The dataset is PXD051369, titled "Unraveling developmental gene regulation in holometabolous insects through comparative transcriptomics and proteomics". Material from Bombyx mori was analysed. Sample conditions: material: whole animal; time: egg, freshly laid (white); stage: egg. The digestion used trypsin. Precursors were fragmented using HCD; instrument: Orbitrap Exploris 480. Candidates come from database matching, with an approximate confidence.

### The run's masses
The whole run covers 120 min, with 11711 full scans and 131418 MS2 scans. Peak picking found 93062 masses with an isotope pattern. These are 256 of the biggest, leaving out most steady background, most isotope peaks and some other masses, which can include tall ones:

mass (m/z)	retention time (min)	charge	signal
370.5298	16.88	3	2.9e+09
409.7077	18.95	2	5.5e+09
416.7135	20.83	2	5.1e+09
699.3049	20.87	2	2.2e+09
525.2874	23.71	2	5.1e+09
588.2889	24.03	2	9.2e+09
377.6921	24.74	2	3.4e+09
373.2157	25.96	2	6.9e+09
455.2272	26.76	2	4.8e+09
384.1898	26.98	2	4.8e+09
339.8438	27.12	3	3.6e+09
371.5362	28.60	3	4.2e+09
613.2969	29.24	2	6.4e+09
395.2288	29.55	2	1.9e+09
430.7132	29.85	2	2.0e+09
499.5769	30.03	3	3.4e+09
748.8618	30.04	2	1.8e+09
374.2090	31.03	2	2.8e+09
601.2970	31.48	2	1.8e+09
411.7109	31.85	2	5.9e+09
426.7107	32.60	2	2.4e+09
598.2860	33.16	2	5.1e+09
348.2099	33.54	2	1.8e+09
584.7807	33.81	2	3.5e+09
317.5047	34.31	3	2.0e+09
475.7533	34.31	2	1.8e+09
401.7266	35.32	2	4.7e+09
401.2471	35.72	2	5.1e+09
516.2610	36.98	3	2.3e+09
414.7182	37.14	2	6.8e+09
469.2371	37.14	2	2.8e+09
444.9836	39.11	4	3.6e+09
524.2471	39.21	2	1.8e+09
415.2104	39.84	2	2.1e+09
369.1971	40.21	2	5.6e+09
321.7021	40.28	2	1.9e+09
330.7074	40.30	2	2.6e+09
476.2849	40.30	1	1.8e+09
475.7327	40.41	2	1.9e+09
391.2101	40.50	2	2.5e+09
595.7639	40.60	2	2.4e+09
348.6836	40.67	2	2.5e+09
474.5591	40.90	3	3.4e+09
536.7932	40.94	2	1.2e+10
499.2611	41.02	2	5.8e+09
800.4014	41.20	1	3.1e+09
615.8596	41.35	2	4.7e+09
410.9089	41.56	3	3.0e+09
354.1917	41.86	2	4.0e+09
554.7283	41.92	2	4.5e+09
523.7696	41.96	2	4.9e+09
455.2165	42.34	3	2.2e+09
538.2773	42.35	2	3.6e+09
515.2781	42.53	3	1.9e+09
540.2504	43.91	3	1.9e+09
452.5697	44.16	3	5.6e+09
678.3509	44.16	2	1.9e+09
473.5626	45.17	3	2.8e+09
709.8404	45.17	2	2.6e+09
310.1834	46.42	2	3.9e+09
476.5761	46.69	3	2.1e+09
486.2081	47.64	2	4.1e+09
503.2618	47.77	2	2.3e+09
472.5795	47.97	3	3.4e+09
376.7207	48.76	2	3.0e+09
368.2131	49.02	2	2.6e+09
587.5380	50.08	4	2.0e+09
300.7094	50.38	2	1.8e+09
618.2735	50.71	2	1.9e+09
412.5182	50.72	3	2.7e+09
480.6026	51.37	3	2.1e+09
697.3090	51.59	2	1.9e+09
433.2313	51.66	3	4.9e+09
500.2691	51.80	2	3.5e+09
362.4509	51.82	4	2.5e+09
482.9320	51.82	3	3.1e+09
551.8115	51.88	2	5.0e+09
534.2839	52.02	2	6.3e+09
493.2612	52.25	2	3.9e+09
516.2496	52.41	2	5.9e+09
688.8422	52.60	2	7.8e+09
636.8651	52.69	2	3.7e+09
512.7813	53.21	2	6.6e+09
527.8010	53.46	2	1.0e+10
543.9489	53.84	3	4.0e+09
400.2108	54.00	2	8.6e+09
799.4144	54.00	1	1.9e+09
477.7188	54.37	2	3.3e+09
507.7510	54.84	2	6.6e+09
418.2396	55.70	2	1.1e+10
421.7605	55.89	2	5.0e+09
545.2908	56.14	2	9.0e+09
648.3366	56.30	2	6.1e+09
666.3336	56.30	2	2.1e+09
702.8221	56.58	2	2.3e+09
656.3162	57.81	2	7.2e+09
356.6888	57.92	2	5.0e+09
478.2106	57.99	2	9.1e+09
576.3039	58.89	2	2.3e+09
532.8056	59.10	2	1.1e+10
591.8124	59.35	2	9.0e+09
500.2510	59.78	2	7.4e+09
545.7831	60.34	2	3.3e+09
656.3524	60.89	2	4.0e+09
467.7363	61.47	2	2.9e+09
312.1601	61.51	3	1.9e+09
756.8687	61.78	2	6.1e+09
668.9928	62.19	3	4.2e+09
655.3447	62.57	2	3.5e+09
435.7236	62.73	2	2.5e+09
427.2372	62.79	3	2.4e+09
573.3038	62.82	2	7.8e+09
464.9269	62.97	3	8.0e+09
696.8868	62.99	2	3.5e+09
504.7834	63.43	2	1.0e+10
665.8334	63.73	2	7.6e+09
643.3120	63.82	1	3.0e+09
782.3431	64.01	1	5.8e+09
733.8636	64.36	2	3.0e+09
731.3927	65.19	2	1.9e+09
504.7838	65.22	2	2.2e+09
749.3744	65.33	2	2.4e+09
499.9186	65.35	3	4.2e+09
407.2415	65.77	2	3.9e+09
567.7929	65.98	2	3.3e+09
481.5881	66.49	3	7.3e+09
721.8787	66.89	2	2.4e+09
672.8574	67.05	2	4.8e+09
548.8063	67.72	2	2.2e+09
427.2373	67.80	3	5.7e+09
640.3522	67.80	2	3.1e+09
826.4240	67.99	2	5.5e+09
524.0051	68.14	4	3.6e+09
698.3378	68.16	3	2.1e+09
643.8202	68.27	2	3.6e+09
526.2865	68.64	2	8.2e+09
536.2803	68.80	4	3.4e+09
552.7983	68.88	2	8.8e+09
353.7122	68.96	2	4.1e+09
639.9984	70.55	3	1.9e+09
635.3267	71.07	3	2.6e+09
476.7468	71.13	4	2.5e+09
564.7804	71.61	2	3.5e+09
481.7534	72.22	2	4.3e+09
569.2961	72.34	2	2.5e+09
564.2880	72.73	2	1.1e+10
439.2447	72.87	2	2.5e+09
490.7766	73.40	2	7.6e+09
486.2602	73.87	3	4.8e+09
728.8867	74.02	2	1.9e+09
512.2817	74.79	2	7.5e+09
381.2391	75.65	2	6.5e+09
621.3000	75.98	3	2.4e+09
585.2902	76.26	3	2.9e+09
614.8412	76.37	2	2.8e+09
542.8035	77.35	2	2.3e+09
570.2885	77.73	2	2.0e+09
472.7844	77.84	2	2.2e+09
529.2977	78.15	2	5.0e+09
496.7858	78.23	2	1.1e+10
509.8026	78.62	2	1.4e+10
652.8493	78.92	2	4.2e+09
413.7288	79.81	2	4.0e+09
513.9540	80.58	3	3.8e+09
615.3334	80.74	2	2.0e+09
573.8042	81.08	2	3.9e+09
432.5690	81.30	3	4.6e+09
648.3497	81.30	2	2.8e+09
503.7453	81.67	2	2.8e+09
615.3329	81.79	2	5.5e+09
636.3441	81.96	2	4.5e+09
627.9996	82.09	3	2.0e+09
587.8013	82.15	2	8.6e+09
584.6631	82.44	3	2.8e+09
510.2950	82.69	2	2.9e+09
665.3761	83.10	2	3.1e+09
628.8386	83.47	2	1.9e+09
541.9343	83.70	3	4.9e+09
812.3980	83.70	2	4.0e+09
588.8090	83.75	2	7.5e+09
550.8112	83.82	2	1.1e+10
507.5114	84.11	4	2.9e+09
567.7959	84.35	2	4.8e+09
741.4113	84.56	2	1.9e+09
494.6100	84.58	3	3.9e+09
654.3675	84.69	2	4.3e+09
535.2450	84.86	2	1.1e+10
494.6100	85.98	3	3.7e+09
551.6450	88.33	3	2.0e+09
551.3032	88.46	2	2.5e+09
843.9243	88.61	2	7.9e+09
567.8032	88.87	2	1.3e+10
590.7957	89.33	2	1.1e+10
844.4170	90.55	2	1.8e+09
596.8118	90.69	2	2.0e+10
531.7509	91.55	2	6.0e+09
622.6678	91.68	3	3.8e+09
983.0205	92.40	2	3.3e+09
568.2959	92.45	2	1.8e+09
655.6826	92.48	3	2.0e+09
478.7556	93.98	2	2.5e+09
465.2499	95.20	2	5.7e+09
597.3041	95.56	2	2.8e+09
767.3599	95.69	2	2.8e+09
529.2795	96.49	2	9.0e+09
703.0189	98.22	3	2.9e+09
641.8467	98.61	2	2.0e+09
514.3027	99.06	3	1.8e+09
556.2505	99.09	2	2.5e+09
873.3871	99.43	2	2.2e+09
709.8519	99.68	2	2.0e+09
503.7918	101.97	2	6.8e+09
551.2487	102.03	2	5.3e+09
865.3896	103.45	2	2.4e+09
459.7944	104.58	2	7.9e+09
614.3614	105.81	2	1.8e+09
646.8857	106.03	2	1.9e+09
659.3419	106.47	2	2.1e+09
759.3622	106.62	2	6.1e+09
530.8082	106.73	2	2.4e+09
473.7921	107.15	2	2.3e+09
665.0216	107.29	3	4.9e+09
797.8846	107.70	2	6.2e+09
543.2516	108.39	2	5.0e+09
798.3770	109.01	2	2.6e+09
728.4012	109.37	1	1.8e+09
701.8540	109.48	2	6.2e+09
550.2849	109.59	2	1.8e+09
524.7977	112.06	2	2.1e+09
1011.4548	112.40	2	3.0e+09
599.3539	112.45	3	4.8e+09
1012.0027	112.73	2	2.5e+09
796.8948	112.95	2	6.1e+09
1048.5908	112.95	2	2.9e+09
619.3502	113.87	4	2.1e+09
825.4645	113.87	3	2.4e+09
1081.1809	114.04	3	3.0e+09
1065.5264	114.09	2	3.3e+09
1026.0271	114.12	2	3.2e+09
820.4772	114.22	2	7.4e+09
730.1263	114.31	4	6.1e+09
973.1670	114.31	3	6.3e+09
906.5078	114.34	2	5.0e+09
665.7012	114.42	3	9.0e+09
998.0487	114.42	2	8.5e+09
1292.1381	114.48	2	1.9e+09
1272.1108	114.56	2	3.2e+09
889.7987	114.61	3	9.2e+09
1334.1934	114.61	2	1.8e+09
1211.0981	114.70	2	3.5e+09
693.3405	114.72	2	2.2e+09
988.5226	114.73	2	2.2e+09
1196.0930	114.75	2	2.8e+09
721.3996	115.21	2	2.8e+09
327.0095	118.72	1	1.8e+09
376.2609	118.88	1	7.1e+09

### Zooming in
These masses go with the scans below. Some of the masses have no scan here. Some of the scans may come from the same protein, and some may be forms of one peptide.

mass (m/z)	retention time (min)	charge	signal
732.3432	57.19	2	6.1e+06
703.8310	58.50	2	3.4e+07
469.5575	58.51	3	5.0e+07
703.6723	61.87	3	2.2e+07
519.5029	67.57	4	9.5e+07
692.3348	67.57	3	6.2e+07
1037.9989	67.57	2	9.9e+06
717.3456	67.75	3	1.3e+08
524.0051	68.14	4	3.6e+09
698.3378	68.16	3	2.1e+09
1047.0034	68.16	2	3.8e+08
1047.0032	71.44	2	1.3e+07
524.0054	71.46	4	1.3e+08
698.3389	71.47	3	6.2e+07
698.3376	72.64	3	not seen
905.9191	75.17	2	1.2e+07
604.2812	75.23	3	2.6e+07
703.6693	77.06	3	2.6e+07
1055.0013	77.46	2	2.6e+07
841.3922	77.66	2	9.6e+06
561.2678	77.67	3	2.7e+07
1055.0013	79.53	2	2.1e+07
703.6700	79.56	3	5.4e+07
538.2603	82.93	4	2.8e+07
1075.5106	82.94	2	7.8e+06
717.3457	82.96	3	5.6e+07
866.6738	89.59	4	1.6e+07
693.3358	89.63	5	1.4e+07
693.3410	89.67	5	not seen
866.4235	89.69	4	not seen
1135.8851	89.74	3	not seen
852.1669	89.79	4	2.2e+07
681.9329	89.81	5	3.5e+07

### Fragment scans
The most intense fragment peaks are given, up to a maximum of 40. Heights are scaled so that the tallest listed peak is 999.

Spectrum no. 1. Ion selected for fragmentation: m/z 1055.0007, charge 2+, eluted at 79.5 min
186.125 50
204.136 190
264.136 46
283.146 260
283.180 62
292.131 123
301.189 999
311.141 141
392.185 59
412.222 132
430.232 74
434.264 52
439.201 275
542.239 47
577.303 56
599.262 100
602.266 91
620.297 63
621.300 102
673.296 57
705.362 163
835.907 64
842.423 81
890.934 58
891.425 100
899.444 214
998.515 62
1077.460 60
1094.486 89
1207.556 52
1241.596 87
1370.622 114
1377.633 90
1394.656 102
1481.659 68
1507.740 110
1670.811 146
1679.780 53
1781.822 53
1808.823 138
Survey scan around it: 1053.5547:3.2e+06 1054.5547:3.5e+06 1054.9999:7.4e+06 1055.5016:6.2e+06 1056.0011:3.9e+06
Interpreted peaks:
204.136 → y2
301.189 → y3
430.232 → y4
577.303 → y5
705.362 → y7
842.423 → y8
899.444 → y9
998.515 → y10
1241.596 → y12
621.300 → y12(2+)
1394.656 → y13
1507.740 → y14
1670.811 → y15
835.907 → y15(2+)
311.141 → b2
439.201 → b3
602.266 → b4
1679.780 → b14
1808.823 → b15
186.125 → y2-18
283.180 → y3-18
412.222 → y4-18
1377.633 → y13-17
890.934 → y16-18(2+)
891.425 → y16-17(2+)
283.146 → a2
264.136 → int(YQ-28)
292.131 → int(YQ)
Ranking:
- FYQYIH[Oxidation]DQVGHGAFEPGK: probable
Source protein: Egg-specific protein (693022, Q17219)

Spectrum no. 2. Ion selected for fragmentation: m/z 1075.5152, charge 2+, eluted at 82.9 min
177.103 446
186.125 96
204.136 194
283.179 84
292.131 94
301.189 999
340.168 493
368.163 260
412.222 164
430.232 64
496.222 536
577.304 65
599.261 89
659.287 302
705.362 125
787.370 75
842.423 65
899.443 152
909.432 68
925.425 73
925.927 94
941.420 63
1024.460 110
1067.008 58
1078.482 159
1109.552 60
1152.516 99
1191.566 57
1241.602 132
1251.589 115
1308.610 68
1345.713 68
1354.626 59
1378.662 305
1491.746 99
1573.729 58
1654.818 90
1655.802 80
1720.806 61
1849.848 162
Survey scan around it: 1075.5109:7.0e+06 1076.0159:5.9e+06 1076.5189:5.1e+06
Compared with scan 1, the neutral mass is about 41.03 Da heavier. Recurring here: that scan's y2, y3, y4, y5, y7, y8, y9 and y12. Moved by the same mass: scan 1's b14 to 1720.806, b15 to 1849.848.
Interpreted peaks:
204.136 → y2
301.189 → y3
430.232 → y4
577.304 → y5
705.362 → y7
842.423 → y8
899.443 → y9
1241.602 → y12
1378.662 → y13
1491.746 → y14
1654.818 → y15
368.163 → b2
496.222 → b3
659.287 → b4
909.432 → b6
1024.460 → b7
1152.516 → b8
1251.589 → b9
1308.610 → b10
1573.729 → b13
787.370 → b13(2+)
1720.806 → b14
1849.848 → b15
925.425 → b15(2+)
186.125 → y2-18
283.179 → y3-18
412.222 → y4-18
1109.552 → y11-17
177.103 → a1
340.168 → a2
1067.008 → p-17(2+)
292.131 → int(YQ)
925.927 → b15(2+) M+1
Ranking:
- [Carbamidomethyl]-FYQYIHDQVGHGAFEPGK: favoured
Source protein: Egg-specific protein (693022, Q17219), if the peptide is right

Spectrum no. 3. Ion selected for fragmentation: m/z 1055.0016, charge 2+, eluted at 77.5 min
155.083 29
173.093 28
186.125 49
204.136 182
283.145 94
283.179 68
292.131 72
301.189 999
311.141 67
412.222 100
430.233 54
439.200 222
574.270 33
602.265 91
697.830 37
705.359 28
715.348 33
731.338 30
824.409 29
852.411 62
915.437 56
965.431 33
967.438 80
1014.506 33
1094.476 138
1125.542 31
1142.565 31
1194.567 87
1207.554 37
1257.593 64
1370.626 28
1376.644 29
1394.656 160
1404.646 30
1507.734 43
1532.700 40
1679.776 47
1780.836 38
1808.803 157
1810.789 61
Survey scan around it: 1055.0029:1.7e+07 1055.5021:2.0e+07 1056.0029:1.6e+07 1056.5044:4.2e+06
Same precursor as scan 1, but 2 min earlier. A modification may sit on another residue here, which would move the fragments between the two sites. Recurring here: scan 1's b14, b15, y2, y3, y4, y7, y13 and y14.
Interpreted peaks:
204.136 → y2
301.189 → y3
430.233 → y4
705.359 → y7
915.437 → y9
1014.506 → y10
1142.565 → y11
1257.593 → y12
1394.656 → y13
697.830 → y13(2+)
1507.734 → y14
311.141 → b2
439.200 → b3
602.265 → b4
715.348 → b5
852.411 → b6
967.438 → b7
1194.567 → b9
1404.646 → b11
731.338 → b12(2+)
1532.700 → b13
1679.776 → b14
1808.803 → b15
186.125 → y2-18
283.179 → y3-18
412.222 → y4-18
1125.542 → y11-17
1376.644 → y13-18
1780.836 → y16-18
283.145 → a2
574.270 → a4
824.409 → a6
155.083 → int(PG)
292.131 → int(YQ)
Ranking:
- FYQYIHDQVGH[Oxidation]GAFEPGK: favoured
Source protein: Egg-specific protein (693022, Q17219), if the peptide is right

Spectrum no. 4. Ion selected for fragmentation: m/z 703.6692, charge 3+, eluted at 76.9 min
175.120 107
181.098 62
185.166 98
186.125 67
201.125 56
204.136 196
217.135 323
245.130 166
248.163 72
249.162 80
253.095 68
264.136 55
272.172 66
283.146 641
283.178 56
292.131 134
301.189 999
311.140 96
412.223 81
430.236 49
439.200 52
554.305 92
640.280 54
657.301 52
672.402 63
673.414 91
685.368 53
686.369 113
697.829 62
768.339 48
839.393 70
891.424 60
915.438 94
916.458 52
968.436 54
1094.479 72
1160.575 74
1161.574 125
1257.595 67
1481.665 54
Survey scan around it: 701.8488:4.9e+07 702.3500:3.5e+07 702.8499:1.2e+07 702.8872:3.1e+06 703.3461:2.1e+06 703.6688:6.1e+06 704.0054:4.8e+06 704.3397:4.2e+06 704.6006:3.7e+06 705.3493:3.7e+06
Interpreted peaks:
204.136 → y2
301.189 → y3
430.236 → y4
915.438 → y9
1257.595 → y12
697.829 → y13(2+)
311.140 → b2
439.200 → b3
186.125 → y2-18
283.178 → y3-18
412.223 → y4-18
891.424 → y16-17(2+)
283.146 → a2
253.095 → int(HD)
264.136 → int(YQ-28)
292.131 → int(YQ)
Ranking:
- FYQYIHDQVGH[Oxidation]GAFEPGK: outside chance
Source protein: Egg-specific protein (693022, Q17219), if the peptide is right

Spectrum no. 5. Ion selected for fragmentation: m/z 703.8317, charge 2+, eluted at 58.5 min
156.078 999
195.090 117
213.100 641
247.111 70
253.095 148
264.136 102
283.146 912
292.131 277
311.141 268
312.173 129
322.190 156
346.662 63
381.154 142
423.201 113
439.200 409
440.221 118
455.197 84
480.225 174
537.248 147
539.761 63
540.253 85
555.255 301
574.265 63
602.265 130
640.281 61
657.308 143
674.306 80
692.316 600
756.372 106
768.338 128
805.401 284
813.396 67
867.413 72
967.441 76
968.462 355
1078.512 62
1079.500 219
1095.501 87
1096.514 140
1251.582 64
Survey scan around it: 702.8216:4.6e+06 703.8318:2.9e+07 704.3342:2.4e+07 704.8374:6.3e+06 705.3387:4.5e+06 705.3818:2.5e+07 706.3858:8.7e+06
Relative to scan 1, the neutral mass is about 702.34 Da lighter. Shared peaks include scan 1's b2, b3 and b4. Shifted by that mass: scan 1's y13 to 692.316 (y6 here), y14 to 805.401 (y7 here), y15 to 968.462 (y8 here).
Interpreted peaks:
156.078 → y1
213.100 → y2
312.173 → y3
555.255 → y5
692.316 → y6
346.662 → y6(2+)
805.401 → y7
968.462 → y8
311.141 → b2
439.200 → b3
602.265 → b4
967.441 → b7
1095.501 → b8
1251.582 → b10
195.090 → y2-18
423.201 → y4-17
537.248 → y5-18
674.306 → y6-18
1078.512 → y9-18
1079.500 → y9-17
539.761 → y9-18(2+)
540.253 → y9-17(2+)
283.146 → a2
253.095 → int(HD)
264.136 → int(YQ-28)
292.131 → int(YQ)
381.154 → int(HDQ)
455.197 → int(YQY)
480.225 → int(HDQV)
Ranking:
- FYQYIHDQVGH: secure
Source protein: Egg-specific protein (693022, Q17219)

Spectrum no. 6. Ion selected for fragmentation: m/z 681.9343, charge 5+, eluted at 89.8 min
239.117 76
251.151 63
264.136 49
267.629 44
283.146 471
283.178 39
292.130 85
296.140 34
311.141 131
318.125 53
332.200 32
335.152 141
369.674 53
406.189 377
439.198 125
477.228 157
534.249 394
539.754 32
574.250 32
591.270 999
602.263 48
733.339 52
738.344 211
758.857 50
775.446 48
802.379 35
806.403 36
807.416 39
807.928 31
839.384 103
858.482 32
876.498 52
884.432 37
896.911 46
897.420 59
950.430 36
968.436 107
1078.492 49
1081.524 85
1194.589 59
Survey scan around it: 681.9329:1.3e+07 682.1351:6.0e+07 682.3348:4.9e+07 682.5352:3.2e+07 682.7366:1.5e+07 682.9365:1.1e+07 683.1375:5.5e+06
Against scan 5, the neutral mass is about 1998.99 Da heavier. Recurring here: scan 5's b2, b3 and b4.
Interpreted peaks:
335.152 → y2
406.189 → y3
477.228 → y4
239.117 → y4(2+)
534.249 → y5
267.629 → y5(2+)
591.270 → y6
296.140 → y6(2+)
738.344 → y7
369.674 → y7(2+)
839.384 → y8
968.436 → y9
1081.524 → y10
1194.589 → y11
807.416 → y15(2+)
311.141 → b2
439.198 → b3
602.263 → b4
758.857 → b13(2+)
896.911 → b15(2+)
318.125 → y2-17
574.250 → y6-17
950.430 → y9-18
283.146 → a2
251.151 → int(IH)
264.136 → int(YQ-28)
283.178 → int(PGK)
292.130 → int(YQ)
897.420 → b15(2+) M+1
Ranking:
- FYQYIHDQVGHGAFEPGKHLIETFGGAAC[Carbamidomethyl]R: secure
Source protein: Egg-specific protein (693022, Q17219)

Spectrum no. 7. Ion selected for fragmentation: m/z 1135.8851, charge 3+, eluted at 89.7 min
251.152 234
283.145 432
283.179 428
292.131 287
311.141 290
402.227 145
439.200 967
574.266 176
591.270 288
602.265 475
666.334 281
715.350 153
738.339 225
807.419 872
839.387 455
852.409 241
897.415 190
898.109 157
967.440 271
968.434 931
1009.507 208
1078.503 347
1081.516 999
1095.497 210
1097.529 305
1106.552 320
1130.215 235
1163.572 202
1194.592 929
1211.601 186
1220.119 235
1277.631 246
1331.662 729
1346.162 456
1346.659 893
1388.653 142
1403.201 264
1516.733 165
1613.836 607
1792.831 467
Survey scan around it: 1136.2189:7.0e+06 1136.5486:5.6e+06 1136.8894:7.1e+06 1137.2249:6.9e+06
Same neutral mass as scan 6, at another charge and at about the same time. Recurring here: scan 6's b4, y6, y7, y8, y9, y10, y11 and y15(2+).
Interpreted peaks:
591.270 → y6
738.339 → y7
839.387 → y8
968.434 → y9
1081.516 → y10
1194.592 → y11
1331.662 → y12
666.334 → y12(2+)
1613.836 → y15
807.419 → y15(2+)
1009.507 → y19(2+)
1106.552 → y21(2+)
1220.119 → y23(2+)
1277.631 → y24(2+)
1346.162 → y25(2+)
311.141 → b2
439.200 → b3
602.265 → b4
715.350 → b5
852.409 → b6
967.440 → b7
1095.497 → b8
1388.653 → b11
1792.831 → b15
1211.601 → y23-17(2+)
1097.529 → b19-18(2+)
283.145 → a2
574.266 → a4
1130.215 → p-17(3+)
251.152 → int(IH)
283.179 → int(PGK)
292.131 → int(YQ)
1346.659 → y25(2+) M+1
Ranking:
- FYQYIHDQVGHGAFEPGKHLIETFGGAAC[Carbamidomethyl]R: secure
Source protein: Egg-specific protein (693022, Q17219)

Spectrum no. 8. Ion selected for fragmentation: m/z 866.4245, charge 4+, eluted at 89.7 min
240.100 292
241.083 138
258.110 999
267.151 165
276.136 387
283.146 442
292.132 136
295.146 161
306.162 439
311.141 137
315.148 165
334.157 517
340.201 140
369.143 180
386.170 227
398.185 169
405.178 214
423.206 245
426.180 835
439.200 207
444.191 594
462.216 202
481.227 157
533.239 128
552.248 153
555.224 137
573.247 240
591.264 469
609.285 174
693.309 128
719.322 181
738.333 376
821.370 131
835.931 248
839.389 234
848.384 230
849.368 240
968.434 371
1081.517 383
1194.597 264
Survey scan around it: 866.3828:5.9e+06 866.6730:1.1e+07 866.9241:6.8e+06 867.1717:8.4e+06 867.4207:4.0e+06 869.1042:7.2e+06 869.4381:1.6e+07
Interpreted peaks:
591.264 → y6
738.333 → y7
839.389 → y8
968.434 → y9
1081.517 → y10
1194.597 → y11
835.931 → y15(2+)
311.141 → b2
439.200 → b3
821.370 → y8-18
283.146 → a2
276.136 → int(GAF)
340.201 → int(PGK[Carbamidomethyl])
405.178 → int(GAFE)
Ranking:
- FYQYIHDQVGHGAFEPGK[Carbamidomethyl]HLIETFGGAAC[Carbamidomethyl]R: outside chance
- FYQYIHDQVGHGAFEPGKH[Carbamidomethyl]LIETFGGAAC[Carbamidomethyl]R: outside chance
Same sequence; the site is what is uncertain.
Source protein: Egg-specific protein (693022, Q17219), if the peptide is right

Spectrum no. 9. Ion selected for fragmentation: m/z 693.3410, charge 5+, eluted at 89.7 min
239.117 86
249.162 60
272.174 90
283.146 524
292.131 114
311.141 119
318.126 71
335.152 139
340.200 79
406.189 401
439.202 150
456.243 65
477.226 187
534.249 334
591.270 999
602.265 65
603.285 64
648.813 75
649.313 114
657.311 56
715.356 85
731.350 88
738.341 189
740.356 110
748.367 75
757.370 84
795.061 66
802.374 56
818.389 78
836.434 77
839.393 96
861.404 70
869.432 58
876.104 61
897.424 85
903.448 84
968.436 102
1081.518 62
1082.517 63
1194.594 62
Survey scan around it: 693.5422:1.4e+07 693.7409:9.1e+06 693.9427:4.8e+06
Interpreted peaks: no assignments
Ranking: unknown

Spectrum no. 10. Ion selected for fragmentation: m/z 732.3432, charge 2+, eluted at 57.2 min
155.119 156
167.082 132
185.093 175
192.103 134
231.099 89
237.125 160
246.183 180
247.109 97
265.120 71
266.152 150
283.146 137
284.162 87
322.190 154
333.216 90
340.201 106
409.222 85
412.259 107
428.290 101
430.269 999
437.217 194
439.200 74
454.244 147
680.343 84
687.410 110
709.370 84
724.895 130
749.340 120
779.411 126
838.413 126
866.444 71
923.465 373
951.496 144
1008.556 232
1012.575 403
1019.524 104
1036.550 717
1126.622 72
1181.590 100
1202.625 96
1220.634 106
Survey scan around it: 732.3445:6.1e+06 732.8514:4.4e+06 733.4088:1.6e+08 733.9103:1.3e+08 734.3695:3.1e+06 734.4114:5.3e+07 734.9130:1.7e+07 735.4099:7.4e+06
Interpreted peaks:
749.340 → y7
439.200 → b3
283.146 → a2
Ranking:
- FYQYIHDQVGHG: uncertain
Source protein: Egg-specific protein (693022, Q17219), if the peptide is right

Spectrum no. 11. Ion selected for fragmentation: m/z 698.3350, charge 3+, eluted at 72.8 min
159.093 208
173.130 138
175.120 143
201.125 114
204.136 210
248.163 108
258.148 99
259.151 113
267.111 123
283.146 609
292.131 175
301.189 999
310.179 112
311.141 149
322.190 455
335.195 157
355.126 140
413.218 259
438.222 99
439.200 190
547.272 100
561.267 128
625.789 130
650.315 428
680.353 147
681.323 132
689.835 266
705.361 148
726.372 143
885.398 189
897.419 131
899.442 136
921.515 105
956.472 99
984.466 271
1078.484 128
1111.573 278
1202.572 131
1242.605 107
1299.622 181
Against scan 1, this peptide measures about 16.00 Da lighter. The peaks in common include scan 1's b2, b3, y2, y3, y7 and y9.
Interpreted peaks:
204.136 → y2
301.189 → y3
705.361 → y7
899.442 → y9
689.835 → y13(2+)
311.141 → b2
439.200 → b3
681.323 → y13-17(2+)
283.146 → a2
Ranking:
- FYQYIHDQVGHGAFEPGK: probable
Source protein: Egg-specific protein (693022, Q17219)

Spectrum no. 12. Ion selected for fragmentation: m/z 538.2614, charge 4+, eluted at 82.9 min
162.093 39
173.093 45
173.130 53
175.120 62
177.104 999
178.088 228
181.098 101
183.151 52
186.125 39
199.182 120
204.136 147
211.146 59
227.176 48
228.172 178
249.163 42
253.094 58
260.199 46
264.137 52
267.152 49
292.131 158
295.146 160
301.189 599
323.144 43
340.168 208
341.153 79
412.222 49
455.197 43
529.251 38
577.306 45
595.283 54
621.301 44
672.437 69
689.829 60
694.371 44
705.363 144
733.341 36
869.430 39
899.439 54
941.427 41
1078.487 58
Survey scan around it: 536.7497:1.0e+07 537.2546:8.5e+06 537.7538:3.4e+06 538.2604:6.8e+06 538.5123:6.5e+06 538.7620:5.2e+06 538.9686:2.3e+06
Interpreted peaks:
204.136 → y2
301.189 → y3
577.306 → y5
705.363 → y7
899.439 → y9
621.301 → y12(2+)
689.829 → y13(2+)
186.125 → y2-18
412.222 → y4-18
177.104 → a1
340.168 → a2
253.094 → int(HD)
264.137 → int(YQ-28)
292.131 → int(YQ)
455.197 → int(YQY)
Ranking:
- [Carbamidomethyl]-FYQYIHDQVGHGAFEPGK: outside chance
- FYQYIH[Carbamidomethyl]DQVGHGAFEPGK: outside chance
Same sequence; the site is what is uncertain.
Source protein: Egg-specific protein (693022, Q17219), if the peptide is right

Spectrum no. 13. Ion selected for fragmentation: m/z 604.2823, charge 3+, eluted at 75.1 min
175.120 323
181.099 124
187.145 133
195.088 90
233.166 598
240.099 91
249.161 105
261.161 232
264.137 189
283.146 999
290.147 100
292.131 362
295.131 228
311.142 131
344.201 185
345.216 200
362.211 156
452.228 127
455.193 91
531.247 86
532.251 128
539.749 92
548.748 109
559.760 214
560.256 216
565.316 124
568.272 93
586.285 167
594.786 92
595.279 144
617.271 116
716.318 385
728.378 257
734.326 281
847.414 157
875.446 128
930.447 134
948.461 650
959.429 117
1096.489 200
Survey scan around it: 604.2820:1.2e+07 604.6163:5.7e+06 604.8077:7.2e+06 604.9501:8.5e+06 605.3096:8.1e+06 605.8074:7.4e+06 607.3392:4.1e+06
Compared with scan 11, this peptide measures about 282.16 Da lighter. Shared peaks include that scan's b2. Moved by the same mass, divided by the ion's charge: scan 11's y9 to 617.271 (y6 here), y13(2+) to 548.748 (y10(2+) here).
Interpreted peaks:
295.131 → y2
560.256 → y5
617.271 → y6
959.429 → y9
1096.489 → y10
548.748 → y10(2+)
311.142 → b2
283.146 → a2
455.193 → int(YQY)
Ranking:
- FYQYIHDQVGHGAFE: probable
Source protein: Egg-specific protein (693022, Q17219)

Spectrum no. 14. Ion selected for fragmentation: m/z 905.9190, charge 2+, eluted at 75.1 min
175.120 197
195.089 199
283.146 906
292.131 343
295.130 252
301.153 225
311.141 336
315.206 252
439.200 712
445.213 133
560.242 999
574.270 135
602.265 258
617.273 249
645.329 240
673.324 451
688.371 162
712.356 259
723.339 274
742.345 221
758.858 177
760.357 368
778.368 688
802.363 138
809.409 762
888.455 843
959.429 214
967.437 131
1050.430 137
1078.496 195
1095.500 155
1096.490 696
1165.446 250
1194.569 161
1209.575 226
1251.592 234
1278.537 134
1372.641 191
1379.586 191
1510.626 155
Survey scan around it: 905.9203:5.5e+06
The same neutral mass as scan 13, at another charge and at about the same time. The peaks in common include scan 13's b2, y2, y6, y9 and y10.
Interpreted peaks:
295.130 → y2
617.273 → y6
959.429 → y9
1096.490 → y10
1209.575 → y11
1372.641 → y12
311.141 → b2
439.200 → b3
602.265 → b4
967.437 → b7
1095.500 → b8
1194.569 → b9
1251.592 → b10
723.339 → b12(2+)
758.858 → b13(2+)
742.345 → y13-17(2+)
283.146 → a2
574.270 → a4
195.089 → int(GH)
292.131 → int(YQ)
Ranking:
- FYQYIHDQVGHGAFE: secure
Source protein: Egg-specific protein (693022, Q17219)

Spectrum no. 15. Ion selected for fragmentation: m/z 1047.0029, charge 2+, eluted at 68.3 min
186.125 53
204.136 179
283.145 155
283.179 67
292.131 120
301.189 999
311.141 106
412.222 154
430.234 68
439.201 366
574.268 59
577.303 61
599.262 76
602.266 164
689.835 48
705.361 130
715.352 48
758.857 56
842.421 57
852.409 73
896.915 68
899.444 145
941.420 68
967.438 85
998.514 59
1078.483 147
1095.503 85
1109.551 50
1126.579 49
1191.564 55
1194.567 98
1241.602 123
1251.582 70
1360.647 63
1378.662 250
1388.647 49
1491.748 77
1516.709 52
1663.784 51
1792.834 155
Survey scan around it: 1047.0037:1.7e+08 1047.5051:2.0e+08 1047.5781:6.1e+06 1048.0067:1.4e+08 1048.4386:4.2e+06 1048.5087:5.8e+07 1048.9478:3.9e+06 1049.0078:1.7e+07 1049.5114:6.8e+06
Same neutral mass as scan 11, at another charge, but 5 min earlier. Recurring here: scan 11's b2, b3, y2, y3, y7, y9 and y13(2+).
Interpreted peaks:
204.136 → y2
301.189 → y3
430.234 → y4
577.303 → y5
705.361 → y7
842.421 → y8
899.444 → y9
998.514 → y10
1126.579 → y11
1241.602 → y12
1378.662 → y13
689.835 → y13(2+)
1491.748 → y14
311.141 → b2
439.201 → b3
602.266 → b4
715.352 → b5
852.409 → b6
967.438 → b7
1095.503 → b8
1194.567 → b9
1251.582 → b10
1388.647 → b11
1516.709 → b13
758.857 → b13(2+)
1663.784 → b14
1792.834 → b15
896.915 → b15(2+)
186.125 → y2-18
283.179 → y3-18
412.222 → y4-18
1109.551 → y11-17
1360.647 → y13-18
283.145 → a2
574.268 → a4
292.131 → int(YQ)
Ranking:
- FYQYIHDQVGHGAFEPGK: secure
Source protein: Egg-specific protein (693022, Q17219)

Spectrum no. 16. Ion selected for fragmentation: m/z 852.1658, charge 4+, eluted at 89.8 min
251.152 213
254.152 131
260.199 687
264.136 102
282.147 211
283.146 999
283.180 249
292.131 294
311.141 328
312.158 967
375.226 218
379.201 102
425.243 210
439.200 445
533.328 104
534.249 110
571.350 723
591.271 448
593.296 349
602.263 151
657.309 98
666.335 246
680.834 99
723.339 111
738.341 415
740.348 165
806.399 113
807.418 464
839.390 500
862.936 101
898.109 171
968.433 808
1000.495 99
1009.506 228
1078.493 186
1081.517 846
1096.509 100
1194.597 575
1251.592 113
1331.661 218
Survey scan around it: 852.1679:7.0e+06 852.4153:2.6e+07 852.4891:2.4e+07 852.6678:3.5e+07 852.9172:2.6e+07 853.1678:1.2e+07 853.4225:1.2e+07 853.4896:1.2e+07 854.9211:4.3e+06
Same neutral mass as scan 7, at another charge and at about the same time. The peaks in common include scan 7's y8, y9, y10, y11, y12, y12(2+), y15(2+) and y19(2+).
Interpreted peaks:
534.249 → y5
591.271 → y6
738.341 → y7
839.390 → y8
968.433 → y9
1081.517 → y10
1194.597 → y11
1331.661 → y12
666.335 → y12(2+)
807.418 → y15(2+)
1009.506 → y19(2+)
311.141 → b2
439.200 → b3
602.263 → b4
1251.592 → b10
723.339 → b12(2+)
862.936 → y16-18(2+)
1000.495 → y19-18(2+)
283.146 → a2
251.152 → int(IH)
264.136 → int(YQ-28)
283.180 → int(PGK)
292.131 → int(YQ)
Ranking:
- FYQYIHDQVGHGAFEPGKHLIETFGGAAC[Carbamidomethyl]R: secure
Source protein: Egg-specific protein (693022, Q17219)

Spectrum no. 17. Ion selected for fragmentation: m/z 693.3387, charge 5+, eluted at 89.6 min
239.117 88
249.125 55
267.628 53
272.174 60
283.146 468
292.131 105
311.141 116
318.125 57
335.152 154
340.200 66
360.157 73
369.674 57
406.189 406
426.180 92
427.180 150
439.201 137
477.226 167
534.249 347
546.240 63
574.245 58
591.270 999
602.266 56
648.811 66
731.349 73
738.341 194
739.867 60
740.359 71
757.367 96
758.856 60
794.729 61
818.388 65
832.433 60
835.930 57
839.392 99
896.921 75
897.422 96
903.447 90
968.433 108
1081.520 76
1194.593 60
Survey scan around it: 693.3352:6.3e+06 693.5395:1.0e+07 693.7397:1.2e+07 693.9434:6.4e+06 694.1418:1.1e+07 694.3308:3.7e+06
Interpreted peaks:
335.152 → y2
406.189 → y3
477.226 → y4
239.117 → y4(2+)
534.249 → y5
267.628 → y5(2+)
591.270 → y6
738.341 → y7
369.674 → y7(2+)
839.392 → y8
968.433 → y9
1081.520 → y10
1194.593 → y11
835.930 → y15(2+)
311.141 → b2
439.201 → b3
602.266 → b4
758.856 → b13(2+)
896.921 → b15(2+)
794.729 → b20(3+)
318.125 → y2-17
574.245 → y6-17
283.146 → a2
249.125 → int(TF)
292.131 → int(YQ)
340.200 → int(PGK[Carbamidomethyl])
897.422 → b15(2+) M+1
Ranking:
- FYQYIHDQVGHGAFEPGK[Carbamidomethyl]HLIETFGGAAC[Carbamidomethyl]R: uncertain
- FYQYIHDQVGHGAFEPGKH[Carbamidomethyl]LIETFGGAAC[Carbamidomethyl]R: outside chance
Same sequence; the site is what is uncertain.
Source protein: Egg-specific protein (693022, Q17219), if the peptide is right

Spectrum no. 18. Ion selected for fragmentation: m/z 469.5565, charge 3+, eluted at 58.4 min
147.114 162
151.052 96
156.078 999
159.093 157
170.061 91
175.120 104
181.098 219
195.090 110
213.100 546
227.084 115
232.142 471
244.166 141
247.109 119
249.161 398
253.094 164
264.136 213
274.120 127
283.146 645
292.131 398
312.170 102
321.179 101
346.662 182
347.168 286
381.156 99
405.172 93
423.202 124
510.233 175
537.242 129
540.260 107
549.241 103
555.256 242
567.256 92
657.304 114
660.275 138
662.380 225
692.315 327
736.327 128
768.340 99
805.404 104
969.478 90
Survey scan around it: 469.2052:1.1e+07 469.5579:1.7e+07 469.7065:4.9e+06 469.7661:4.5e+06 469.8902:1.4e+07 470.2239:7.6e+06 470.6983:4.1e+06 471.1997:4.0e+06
Same neutral mass as scan 5, in a different charge state and at about the same time. The peaks in common include scan 5's y1, y2, y3, y5, y6, y6(2+) and y7.
Interpreted peaks:
156.078 → y1
213.100 → y2
312.170 → y3
555.256 → y5
692.315 → y6
346.662 → y6(2+)
805.404 → y7
195.090 → y2-18
423.202 → y4-17
537.242 → y5-18
283.146 → a2
253.094 → int(HD)
264.136 → int(YQ-28)
292.131 → int(YQ)
381.156 → int(HDQ)
Ranking:
- FYQYIHDQVGH: secure
Source protein: Egg-specific protein (693022, Q17219)

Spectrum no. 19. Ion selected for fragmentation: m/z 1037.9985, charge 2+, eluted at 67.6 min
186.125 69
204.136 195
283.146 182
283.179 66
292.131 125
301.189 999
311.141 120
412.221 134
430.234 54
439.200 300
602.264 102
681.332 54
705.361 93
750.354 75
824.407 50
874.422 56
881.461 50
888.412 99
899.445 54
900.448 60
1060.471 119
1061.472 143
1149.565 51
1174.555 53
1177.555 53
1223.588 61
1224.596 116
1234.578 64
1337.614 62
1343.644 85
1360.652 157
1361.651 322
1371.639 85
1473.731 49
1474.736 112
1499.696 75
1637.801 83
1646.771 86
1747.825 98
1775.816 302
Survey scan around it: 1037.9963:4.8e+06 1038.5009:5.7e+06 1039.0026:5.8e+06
Compared with scan 11, the neutral mass is about 18.00 Da lighter. The peaks in common include that scan's b2, b3, y2, y3, y7 and y9.
Interpreted peaks:
204.136 → y2
301.189 → y3
430.234 → y4
705.361 → y7
899.445 → y9
1223.588 → y12
1360.652 → y13
1473.731 → y14
311.141 → b2
439.200 → b3
602.264 → b4
186.125 → y2-18
283.179 → y3-18
412.221 → y4-18
824.407 → y8-18
1747.825 → y16-17
874.422 → y16-17(2+)
283.146 → a2
292.131 → int(YQ)
900.448 → y9 M+1
Ranking:
- FYQYIHD[Dehydrated]QVGHGAFEPGK: probable
Source protein: Egg-specific protein (693022, Q17219)

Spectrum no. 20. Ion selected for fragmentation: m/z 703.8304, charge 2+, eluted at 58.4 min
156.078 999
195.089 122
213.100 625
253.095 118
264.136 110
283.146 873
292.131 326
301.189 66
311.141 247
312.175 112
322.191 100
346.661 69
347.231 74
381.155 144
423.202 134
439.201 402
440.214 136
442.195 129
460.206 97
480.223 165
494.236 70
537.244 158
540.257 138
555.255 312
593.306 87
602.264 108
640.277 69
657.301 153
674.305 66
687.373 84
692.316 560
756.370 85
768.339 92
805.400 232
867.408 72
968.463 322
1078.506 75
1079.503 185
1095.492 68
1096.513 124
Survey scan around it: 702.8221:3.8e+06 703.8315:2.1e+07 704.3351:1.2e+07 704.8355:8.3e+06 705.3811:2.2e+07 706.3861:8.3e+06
Same neutral mass as scan 18, in a different charge state and at about the same time. The peaks in common include that scan's y1, y2, y5, y6, y6(2+) and y7.
Interpreted peaks:
156.078 → y1
213.100 → y2
555.255 → y5
692.316 → y6
346.661 → y6(2+)
805.400 → y7
968.463 → y8
1096.513 → y9
311.141 → b2
439.201 → b3
602.264 → b4
1095.492 → b8
195.089 → y2-18
423.202 → y4-17
537.244 → y5-18
674.305 → y6-18
1078.506 → y9-18
1079.503 → y9-17
540.257 → y9-17(2+)
283.146 → a2
253.095 → int(HD)
264.136 → int(YQ-28)
292.131 → int(YQ)
381.155 → int(HDQ)
480.223 → int(HDQV)
494.236 → int(IHDQ)
Ranking:
- FYQYIHDQVGH: secure
Source protein: Egg-specific protein (693022, Q17219)

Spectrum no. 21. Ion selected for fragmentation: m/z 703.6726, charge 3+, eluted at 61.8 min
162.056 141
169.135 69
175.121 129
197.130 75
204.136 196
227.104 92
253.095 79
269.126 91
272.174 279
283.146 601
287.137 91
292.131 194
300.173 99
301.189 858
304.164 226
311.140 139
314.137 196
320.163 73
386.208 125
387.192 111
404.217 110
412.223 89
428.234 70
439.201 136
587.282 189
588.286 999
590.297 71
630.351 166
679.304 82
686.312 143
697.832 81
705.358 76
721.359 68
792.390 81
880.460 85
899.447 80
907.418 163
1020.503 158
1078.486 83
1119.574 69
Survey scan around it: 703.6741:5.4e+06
Interpreted peaks:
204.136 → y2
301.189 → y3
705.358 → y7
899.447 → y9
697.832 → y13(2+)
311.140 → b2
439.201 → b3
412.223 → y4-18
283.146 → a2
Ranking:
- FYQYIH[Oxidation]DQVGHGAFEPGK: outside chance
Source protein: Egg-specific protein (693022, Q17219), if the peptide is right

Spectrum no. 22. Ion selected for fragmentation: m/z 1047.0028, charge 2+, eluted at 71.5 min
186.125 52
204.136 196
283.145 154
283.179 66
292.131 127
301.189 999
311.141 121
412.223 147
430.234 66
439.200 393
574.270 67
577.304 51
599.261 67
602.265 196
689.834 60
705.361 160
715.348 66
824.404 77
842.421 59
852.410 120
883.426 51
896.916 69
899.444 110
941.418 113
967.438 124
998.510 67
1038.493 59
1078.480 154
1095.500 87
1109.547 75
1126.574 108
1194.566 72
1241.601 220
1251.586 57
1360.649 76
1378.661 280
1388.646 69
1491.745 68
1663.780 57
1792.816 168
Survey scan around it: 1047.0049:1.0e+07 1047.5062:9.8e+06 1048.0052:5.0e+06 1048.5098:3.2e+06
The same precursor as scan 15, but 3 min later. Shared peaks include scan 15's y8, y9, y10, y11, y12, y13, y13(2+) and y14.
Interpreted peaks:
204.136 → y2
301.189 → y3
430.234 → y4
577.304 → y5
705.361 → y7
842.421 → y8
899.444 → y9
998.510 → y10
1126.574 → y11
1241.601 → y12
1378.661 → y13
689.834 → y13(2+)
1491.745 → y14
311.141 → b2
439.200 → b3
602.265 → b4
715.348 → b5
852.410 → b6
967.438 → b7
1095.500 → b8
1194.566 → b9
1251.586 → b10
1388.646 → b11
1663.780 → b14
1792.816 → b15
896.916 → b15(2+)
186.125 → y2-18
283.179 → y3-18
412.223 → y4-18
824.404 → y8-18
1109.547 → y11-17
1360.649 → y13-18
883.426 → y16-17(2+)
1078.480 → b8-17
283.145 → a2
574.270 → a4
1038.493 → p-17(2+)
292.131 → int(YQ)
Ranking:
- FYQYIHDQVGHGAFEPGK: secure
Source protein: Egg-specific protein (693022, Q17219)

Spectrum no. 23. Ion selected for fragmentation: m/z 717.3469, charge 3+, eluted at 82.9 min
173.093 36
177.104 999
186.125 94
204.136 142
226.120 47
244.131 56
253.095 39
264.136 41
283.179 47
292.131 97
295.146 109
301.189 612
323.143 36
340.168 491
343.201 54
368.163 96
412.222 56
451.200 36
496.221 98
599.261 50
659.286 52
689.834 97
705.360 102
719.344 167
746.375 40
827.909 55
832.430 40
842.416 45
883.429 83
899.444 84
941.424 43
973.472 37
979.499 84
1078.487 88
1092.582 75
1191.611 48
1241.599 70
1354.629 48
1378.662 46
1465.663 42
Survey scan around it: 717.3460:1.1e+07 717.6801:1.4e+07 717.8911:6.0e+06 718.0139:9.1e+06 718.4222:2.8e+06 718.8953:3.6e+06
Against scan 15, this peptide measures about 57.03 Da heavier. Shared peaks include that scan's y2, y3, y7, y8, y9, y12, y13 and y13(2+). Shifted by that mass: scan 15's b2 to 368.163, b3 to 496.221, b4 to 659.286.
Interpreted peaks:
204.136 → y2
301.189 → y3
705.360 → y7
842.416 → y8
899.444 → y9
1241.599 → y12
1378.662 → y13
689.834 → y13(2+)
746.375 → y14(2+)
827.909 → y15(2+)
973.472 → y17(2+)
368.163 → b2
496.221 → b3
659.286 → b4
186.125 → y2-18
283.179 → y3-18
412.222 → y4-18
883.429 → y16-17(2+)
177.104 → a1
340.168 → a2
253.095 → int(HD)
264.136 → int(YQ-28)
292.131 → int(YQ)
Ranking:
- [Carbamidomethyl]-FYQYIHDQVGHGAFEPGK: probable
Source protein: Egg-specific protein (693022, Q17219)

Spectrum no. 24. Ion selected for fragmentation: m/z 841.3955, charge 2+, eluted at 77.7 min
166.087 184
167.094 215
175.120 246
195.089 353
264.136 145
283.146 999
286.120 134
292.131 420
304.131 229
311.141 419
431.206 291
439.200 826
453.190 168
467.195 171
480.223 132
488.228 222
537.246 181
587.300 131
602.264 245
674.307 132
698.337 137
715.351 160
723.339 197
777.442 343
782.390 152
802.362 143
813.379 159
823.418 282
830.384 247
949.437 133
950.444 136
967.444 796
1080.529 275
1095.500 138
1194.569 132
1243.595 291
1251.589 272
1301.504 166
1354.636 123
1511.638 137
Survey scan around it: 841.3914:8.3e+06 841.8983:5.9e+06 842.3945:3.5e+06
Compared with scan 14, the neutral mass is about 129.05 Da lighter. Shared peaks include that scan's b2, b3, b4, b7, b8, b9, b10 and b12(2+). Shifted by that mass: that scan's y2 to 166.087 (y1 here), y6 to 488.228 (y5 here), y9 to 830.384 (y8 here), y11 to 1080.529 (y10 here), y12 to 1243.595 (y11 here).
Interpreted peaks:
166.087 → y1
431.206 → y4
488.228 → y5
587.300 → y6
830.384 → y8
1080.529 → y10
1243.595 → y11
311.141 → b2
439.200 → b3
602.264 → b4
715.351 → b5
967.444 → b7
1095.500 → b8
1194.569 → b9
1251.589 → b10
723.339 → b12(2+)
698.337 → y7-17
1354.636 → y12-17
283.146 → a2
167.094 → int(GH-28)
195.089 → int(GH)
264.136 → int(YQ-28)
292.131 → int(YQ)
480.223 → int(HDQV)
Ranking:
- FYQYIHDQVGHGAF: secure
Source protein: Egg-specific protein (693022, Q17219)

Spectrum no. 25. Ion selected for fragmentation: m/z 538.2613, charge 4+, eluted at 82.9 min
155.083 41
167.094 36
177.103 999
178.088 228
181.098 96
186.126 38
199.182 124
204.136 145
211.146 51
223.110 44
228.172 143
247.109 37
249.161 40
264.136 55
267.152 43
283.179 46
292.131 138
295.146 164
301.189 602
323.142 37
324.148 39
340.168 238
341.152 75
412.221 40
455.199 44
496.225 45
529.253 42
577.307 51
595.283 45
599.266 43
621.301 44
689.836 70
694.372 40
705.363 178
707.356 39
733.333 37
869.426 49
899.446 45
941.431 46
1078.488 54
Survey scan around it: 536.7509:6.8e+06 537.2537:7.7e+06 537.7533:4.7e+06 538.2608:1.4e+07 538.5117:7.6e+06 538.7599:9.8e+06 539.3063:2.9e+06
Interpreted peaks:
204.136 → y2
301.189 → y3
577.307 → y5
705.363 → y7
899.446 → y9
621.301 → y12(2+)
689.836 → y13(2+)
496.225 → b3
186.126 → y2-18
283.179 → y3-18
412.221 → y4-18
177.103 → a1
340.168 → a2
155.083 → int(PG)
264.136 → int(YQ-28)
292.131 → int(YQ)
455.199 → int(YQY)
Ranking:
- [Carbamidomethyl]-FYQYIHDQVGHGAFEPGK: uncertain
Source protein: Egg-specific protein (693022, Q17219), if the peptide is right

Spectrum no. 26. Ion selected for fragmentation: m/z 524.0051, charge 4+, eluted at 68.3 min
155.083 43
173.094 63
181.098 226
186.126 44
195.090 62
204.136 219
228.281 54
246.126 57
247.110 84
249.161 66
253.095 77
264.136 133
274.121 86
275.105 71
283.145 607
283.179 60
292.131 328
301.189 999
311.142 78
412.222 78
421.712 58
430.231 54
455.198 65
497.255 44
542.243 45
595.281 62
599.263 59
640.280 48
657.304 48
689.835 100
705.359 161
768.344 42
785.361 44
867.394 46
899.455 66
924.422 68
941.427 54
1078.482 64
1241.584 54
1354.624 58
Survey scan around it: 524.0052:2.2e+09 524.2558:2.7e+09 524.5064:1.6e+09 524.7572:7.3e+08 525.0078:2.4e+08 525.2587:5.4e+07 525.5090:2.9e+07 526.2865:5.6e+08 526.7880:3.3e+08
Same neutral mass as scan 15, in a different charge state and at about the same time. Recurring here: scan 15's b2, y2, y3, y4, y7, y9, y12 and y13(2+).
Interpreted peaks:
204.136 → y2
301.189 → y3
430.231 → y4
705.359 → y7
421.712 → y8(2+)
899.455 → y9
1241.584 → y12
689.835 → y13(2+)
311.142 → b2
186.126 → y2-18
283.179 → y3-18
412.222 → y4-18
1078.482 → b8-17
283.145 → a2
155.083 → int(PG)
195.090 → int(GH)
253.095 → int(HD)
264.136 → int(YQ-28)
292.131 → int(YQ)
455.198 → int(YQY)
Ranking:
- FYQYIHDQVGHGAFEPGK: secure
Source protein: Egg-specific protein (693022, Q17219)

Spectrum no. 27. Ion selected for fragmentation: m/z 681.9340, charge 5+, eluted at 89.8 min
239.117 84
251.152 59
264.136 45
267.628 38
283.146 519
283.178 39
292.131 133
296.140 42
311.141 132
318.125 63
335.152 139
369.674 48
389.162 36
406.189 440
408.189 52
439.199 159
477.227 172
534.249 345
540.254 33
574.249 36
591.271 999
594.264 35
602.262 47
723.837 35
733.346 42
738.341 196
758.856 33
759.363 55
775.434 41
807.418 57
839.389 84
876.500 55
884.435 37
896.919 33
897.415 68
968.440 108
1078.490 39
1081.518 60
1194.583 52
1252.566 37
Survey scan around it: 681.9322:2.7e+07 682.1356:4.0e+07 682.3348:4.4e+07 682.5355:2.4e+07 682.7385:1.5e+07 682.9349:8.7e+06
The same neutral mass as scan 7, in a different charge state and at about the same time. Shared peaks include that scan's b3, b4, y6, y7, y8, y9, y10 and y15(2+).
Interpreted peaks:
335.152 → y2
406.189 → y3
477.227 → y4
239.117 → y4(2+)
534.249 → y5
267.628 → y5(2+)
591.271 → y6
296.140 → y6(2+)
738.341 → y7
369.674 → y7(2+)
839.389 → y8
968.440 → y9
1081.518 → y10
807.418 → y15(2+)
311.141 → b2
439.199 → b3
602.262 → b4
758.856 → b13(2+)
896.919 → b15(2+)
318.125 → y2-17
389.162 → y3-17
574.249 → y6-17
283.146 → a2
251.152 → int(IH)
264.136 → int(YQ-28)
283.178 → int(PGK)
292.131 → int(YQ)
759.363 → b13(2+) M+1
897.415 → b15(2+) M+1
Ranking:
- FYQYIHDQVGHGAFEPGKHLIETFGGAAC[Carbamidomethyl]R: secure
Source protein: Egg-specific protein (693022, Q17219)

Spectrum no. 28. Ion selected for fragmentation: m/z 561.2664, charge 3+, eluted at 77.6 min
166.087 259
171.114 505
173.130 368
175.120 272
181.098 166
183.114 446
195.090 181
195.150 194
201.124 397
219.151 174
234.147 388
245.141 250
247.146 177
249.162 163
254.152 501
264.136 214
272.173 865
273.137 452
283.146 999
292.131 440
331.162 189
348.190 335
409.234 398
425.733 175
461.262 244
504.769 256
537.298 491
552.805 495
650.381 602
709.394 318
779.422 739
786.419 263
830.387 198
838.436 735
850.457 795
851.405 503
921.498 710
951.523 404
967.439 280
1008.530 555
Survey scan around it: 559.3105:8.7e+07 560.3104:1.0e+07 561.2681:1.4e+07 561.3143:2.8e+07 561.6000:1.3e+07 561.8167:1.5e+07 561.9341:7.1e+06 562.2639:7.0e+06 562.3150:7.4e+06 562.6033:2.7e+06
Same neutral mass as scan 24, in a different charge state and at about the same time. Recurring here: scan 24's b7, y1 and y8.
Interpreted peaks:
166.087 → y1
830.387 → y8
967.439 → b7
283.146 → a2
Ranking:
- FYQYIHDQVGHGAF: uncertain
Source protein: Egg-specific protein (693022, Q17219), if the peptide is right

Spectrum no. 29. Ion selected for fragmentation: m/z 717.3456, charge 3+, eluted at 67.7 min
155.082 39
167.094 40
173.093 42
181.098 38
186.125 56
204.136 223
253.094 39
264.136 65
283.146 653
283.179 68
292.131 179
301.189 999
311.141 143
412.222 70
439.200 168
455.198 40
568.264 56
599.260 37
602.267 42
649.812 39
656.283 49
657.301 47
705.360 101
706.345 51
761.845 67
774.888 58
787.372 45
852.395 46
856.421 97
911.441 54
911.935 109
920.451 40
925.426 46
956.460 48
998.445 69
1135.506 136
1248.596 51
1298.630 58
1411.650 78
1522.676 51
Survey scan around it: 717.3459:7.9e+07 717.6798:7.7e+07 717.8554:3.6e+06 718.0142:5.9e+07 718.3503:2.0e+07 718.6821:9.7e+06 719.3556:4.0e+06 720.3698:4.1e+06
Same precursor as scan 23, but 15 min earlier. A modification may sit on another residue here, which would move the fragments between the two sites. The peaks in common include that scan's y2, y3 and y7.
Interpreted peaks:
204.136 → y2
301.189 → y3
705.360 → y7
956.460 → y9
1298.630 → y12
649.812 → y12(2+)
774.888 → y14(2+)
856.421 → y15(2+)
920.451 → y16(2+)
311.141 → b2
439.200 → b3
602.267 → b4
787.372 → b13(2+)
925.426 → b15(2+)
186.125 → y2-18
283.179 → y3-18
412.222 → y4-18
911.441 → y16-18(2+)
911.935 → y16-17(2+)
283.146 → a2
155.082 → int(PG)
253.094 → int(HD)
264.136 → int(YQ-28)
292.131 → int(YQ)
455.198 → int(YQY)
Ranking:
- FYQYIHDQVGH[Carbamidomethyl]GAFEPGK: favoured
Source protein: Egg-specific protein (693022, Q17219), if the peptide is right

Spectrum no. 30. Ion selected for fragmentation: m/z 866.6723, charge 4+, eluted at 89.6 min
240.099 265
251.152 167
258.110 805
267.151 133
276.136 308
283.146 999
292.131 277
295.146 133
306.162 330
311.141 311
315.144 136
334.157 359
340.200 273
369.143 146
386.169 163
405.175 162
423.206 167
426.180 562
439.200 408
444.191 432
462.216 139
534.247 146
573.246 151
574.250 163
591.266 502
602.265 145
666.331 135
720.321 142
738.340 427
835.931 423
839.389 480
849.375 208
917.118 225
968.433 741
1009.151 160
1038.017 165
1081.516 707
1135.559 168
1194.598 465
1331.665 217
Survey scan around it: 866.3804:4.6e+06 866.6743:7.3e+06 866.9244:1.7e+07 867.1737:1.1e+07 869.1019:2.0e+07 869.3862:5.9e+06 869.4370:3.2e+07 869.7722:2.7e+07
Interpreted peaks:
534.247 → y5
591.266 → y6
738.340 → y7
839.389 → y8
968.433 → y9
1081.516 → y10
1194.598 → y11
1331.665 → y12
666.331 → y12(2+)
1135.559 → y21(2+)
917.118 → y25(3+)
1009.151 → y27(3+)
311.141 → b2
439.200 → b3
602.265 → b4
574.250 → y6-17
283.146 → a2
251.152 → int(IH)
276.136 → int(GAF)
292.131 → int(YQ)
Ranking:
- FYQYIHDQVGHGAFEPGK[Carboxymethyl]HLIETFGGAAC[Carbamidomethyl]R: outside chance
Source protein: Egg-specific protein (693022, Q17219), if the peptide is right

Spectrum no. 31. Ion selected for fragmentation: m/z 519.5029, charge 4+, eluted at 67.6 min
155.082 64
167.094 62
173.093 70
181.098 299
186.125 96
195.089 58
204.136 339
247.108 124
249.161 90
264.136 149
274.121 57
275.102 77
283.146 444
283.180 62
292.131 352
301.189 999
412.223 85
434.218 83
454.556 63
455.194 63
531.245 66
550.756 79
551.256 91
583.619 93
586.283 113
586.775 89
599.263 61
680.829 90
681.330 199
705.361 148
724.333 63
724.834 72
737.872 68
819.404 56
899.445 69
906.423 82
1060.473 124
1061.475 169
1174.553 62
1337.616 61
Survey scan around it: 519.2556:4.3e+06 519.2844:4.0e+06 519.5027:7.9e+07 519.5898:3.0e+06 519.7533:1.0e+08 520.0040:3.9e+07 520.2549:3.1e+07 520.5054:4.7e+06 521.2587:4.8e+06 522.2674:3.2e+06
Interpreted peaks:
204.136 → y2
301.189 → y3
705.361 → y7
899.445 → y9
680.829 → y13(2+)
186.125 → y2-18
283.180 → y3-18
412.223 → y4-18
283.146 → a2
155.082 → int(PG)
167.094 → int(GH-28)
195.089 → int(GH)
264.136 → int(YQ-28)
292.131 → int(YQ)
455.194 → int(YQY)
Ranking:
- FYQYIHD[Dehydrated]QVGHGAFEPGK: outside chance
Source protein: Egg-specific protein (693022, Q17219), if the peptide is right

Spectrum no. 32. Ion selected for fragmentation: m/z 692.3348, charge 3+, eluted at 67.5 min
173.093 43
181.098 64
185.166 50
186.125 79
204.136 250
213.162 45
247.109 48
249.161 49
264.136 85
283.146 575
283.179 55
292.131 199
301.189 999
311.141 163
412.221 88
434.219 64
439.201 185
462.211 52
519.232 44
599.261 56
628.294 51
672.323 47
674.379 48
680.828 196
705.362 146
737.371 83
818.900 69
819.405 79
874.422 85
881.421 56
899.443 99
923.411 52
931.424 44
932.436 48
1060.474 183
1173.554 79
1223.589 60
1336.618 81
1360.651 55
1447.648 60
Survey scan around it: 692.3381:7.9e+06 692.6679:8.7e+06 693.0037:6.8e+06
Same neutral mass as scan 19, in a different charge state and at about the same time. Recurring here: that scan's b2, b3, y2, y3, y7, y9, y12 and y13.
Interpreted peaks:
204.136 → y2
301.189 → y3
705.362 → y7
899.443 → y9
1223.589 → y12
1360.651 → y13
680.828 → y13(2+)
737.371 → y14(2+)
818.900 → y15(2+)
311.141 → b2
439.201 → b3
186.125 → y2-18
283.179 → y3-18
412.221 → y4-18
874.422 → y16-17(2+)
931.424 → b7-18
283.146 → a2
264.136 → int(YQ-28)
292.131 → int(YQ)
462.211 → int(HD[Dehydrated]QV)
819.405 → y15(2+) M+1
Ranking:
- FYQYIHD[Dehydrated]QVGHGAFEPGK: probable
Source protein: Egg-specific protein (693022, Q17219)

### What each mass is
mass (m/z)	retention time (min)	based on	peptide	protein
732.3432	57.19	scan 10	FYQYIHDQVGHG (only a guess)	Egg-specific protein (Q17219), if the peptide is right
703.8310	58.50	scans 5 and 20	FYQYIHDQVGH	Egg-specific protein (Q17219)
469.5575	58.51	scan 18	FYQYIHDQVGH	Egg-specific protein (Q17219)
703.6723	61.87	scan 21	FYQYIH[Oxidation]DQVGHGAFEPGK (only a guess)	Egg-specific protein (Q17219), if the peptide is right
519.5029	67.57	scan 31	FYQYIHD[Dehydrated]QVGHGAFEPGK (only a guess)	Egg-specific protein (Q17219), if the peptide is right
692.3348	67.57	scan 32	FYQYIHD[Dehydrated]QVGHGAFEPGK	Egg-specific protein (Q17219)
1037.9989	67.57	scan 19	FYQYIHD[Dehydrated]QVGHGAFEPGK	Egg-specific protein (Q17219)
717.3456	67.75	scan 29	FYQYIHDQVGH[Carbamidomethyl]GAFEPGK (uncertain)	Egg-specific protein (Q17219), if the peptide is right
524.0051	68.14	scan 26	FYQYIHDQVGHGAFEPGK	Egg-specific protein (Q17219)
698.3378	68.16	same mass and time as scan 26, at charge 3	FYQYIHDQVGHGAFEPGK	Egg-specific protein (Q17219)
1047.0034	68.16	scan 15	FYQYIHDQVGHGAFEPGK	Egg-specific protein (Q17219)
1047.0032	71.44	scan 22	FYQYIHDQVGHGAFEPGK	Egg-specific protein (Q17219)
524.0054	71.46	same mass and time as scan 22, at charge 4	FYQYIHDQVGHGAFEPGK	Egg-specific protein (Q17219)
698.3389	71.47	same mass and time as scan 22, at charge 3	FYQYIHDQVGHGAFEPGK	Egg-specific protein (Q17219)
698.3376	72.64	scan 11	FYQYIHDQVGHGAFEPGK	Egg-specific protein (Q17219)
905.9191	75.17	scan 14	FYQYIHDQVGHGAFE	Egg-specific protein (Q17219)
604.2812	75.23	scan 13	FYQYIHDQVGHGAFE	Egg-specific protein (Q17219)
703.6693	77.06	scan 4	FYQYIHDQVGH[Oxidation]GAFEPGK (only a guess)	Egg-specific protein (Q17219), if the peptide is right
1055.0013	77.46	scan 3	FYQYIHDQVGH[Oxidation]GAFEPGK (uncertain)	Egg-specific protein (Q17219), if the peptide is right
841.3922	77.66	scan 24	FYQYIHDQVGHGAF	Egg-specific protein (Q17219)
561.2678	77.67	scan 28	FYQYIHDQVGHGAF (uncertain)	Egg-specific protein (Q17219), if the peptide is right
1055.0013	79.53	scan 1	FYQYIH[Oxidation]DQVGHGAFEPGK	Egg-specific protein (Q17219)
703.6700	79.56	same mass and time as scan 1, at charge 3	FYQYIH[Oxidation]DQVGHGAFEPGK	Egg-specific protein (Q17219)
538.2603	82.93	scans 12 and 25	[Carbamidomethyl]-FYQYIHDQVGHGAFEPGK (only a guess)	Egg-specific protein (Q17219), if the peptide is right
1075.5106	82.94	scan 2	[Carbamidomethyl]-FYQYIHDQVGHGAFEPGK (uncertain)	Egg-specific protein (Q17219), if the peptide is right
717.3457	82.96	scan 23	[Carbamidomethyl]-FYQYIHDQVGHGAFEPGK	Egg-specific protein (Q17219)
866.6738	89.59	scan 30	FYQYIHDQVGHGAFEPGK[Carboxymethyl]HLIETFGGAAC[Carbamidomethyl]R (only a guess)	Egg-specific protein (Q17219), if the peptide is right
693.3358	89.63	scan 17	FYQYIHDQVGHGAFEPGK[Carbamidomethyl]HLIETFGGAAC[Carbamidomethyl]R (only a guess)	Egg-specific protein (Q17219), if the peptide is right
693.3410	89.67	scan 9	not assigned	-
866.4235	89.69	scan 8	FYQYIHDQVGHGAFEPGK[Carbamidomethyl]HLIETFGGAAC[Carbamidomethyl]R (only a guess)	Egg-specific protein (Q17219), if the peptide is right
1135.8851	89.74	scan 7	FYQYIHDQVGHGAFEPGKHLIETFGGAAC[Carbamidomethyl]R	Egg-specific protein (Q17219)
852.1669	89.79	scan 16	FYQYIHDQVGHGAFEPGKHLIETFGGAAC[Carbamidomethyl]R	Egg-specific protein (Q17219)
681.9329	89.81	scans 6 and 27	FYQYIHDQVGHGAFEPGKHLIETFGGAAC[Carbamidomethyl]R	Egg-specific protein (Q17219)

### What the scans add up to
- Scans 1, 5, 6, 7, 11, 13, 14, 15, 16, 18, 19, 20, 22, 23, 24, 26, 27 and 32: 5 peptides of Egg-specific protein (693022, Q17219). These scans cover residues 377-406 of its 559 residues. Scans 2, 3, 4, 8, 10, 12, 17, 21, 25, 28, 29, 30 and 31 may belong here too.